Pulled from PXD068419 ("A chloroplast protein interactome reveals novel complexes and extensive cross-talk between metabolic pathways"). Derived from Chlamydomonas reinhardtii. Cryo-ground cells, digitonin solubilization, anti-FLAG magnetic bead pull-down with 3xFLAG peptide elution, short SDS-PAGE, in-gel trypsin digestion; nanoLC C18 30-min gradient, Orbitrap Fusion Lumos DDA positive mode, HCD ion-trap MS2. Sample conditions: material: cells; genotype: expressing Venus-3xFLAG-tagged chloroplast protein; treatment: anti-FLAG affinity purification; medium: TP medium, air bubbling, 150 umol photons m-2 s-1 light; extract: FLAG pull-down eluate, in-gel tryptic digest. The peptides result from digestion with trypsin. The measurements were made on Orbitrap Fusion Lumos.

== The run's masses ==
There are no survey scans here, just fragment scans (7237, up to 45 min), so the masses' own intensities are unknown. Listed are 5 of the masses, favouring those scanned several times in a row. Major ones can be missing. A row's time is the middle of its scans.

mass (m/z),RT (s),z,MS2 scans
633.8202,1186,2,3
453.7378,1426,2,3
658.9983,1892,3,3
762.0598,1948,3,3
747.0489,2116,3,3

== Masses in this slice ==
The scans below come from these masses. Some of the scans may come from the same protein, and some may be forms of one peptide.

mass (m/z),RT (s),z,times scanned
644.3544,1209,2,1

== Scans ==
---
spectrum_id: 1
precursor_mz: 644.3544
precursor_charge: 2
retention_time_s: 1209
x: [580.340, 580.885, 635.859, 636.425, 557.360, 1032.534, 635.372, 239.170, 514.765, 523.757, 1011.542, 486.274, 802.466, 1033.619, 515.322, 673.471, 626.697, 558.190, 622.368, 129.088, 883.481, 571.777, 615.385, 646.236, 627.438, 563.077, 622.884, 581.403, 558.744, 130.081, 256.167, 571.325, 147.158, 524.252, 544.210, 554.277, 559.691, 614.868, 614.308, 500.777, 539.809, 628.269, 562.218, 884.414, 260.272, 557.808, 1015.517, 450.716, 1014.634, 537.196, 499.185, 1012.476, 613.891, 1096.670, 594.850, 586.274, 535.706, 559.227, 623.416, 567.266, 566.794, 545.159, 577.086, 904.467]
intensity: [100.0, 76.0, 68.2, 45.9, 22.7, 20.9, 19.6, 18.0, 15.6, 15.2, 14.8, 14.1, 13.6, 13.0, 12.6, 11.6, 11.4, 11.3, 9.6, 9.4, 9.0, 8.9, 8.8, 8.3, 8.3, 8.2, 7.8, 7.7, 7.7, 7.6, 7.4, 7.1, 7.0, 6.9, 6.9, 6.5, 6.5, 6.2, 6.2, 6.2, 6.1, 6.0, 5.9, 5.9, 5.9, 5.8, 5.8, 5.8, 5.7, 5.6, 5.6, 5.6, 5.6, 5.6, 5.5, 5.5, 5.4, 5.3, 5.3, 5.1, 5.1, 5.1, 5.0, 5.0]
Candidate: VRTEEREQIK, probability 60%
Marked peaks:
635.859: prec-NH3++
1032.534: y8+
635.372: prec-H2O++
514.765: b8++
486.274: b4+
802.466: y6+
256.167: b2+
571.325: b9++
1015.517: y8-NH3+
450.716: b7++

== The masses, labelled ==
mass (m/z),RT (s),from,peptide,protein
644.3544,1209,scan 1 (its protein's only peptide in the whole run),VRTEEREQIK (uncertain),"KRT5 of Homo sapiens (or a close relative), a contaminant, if the peptide is right (rests on one peptide)"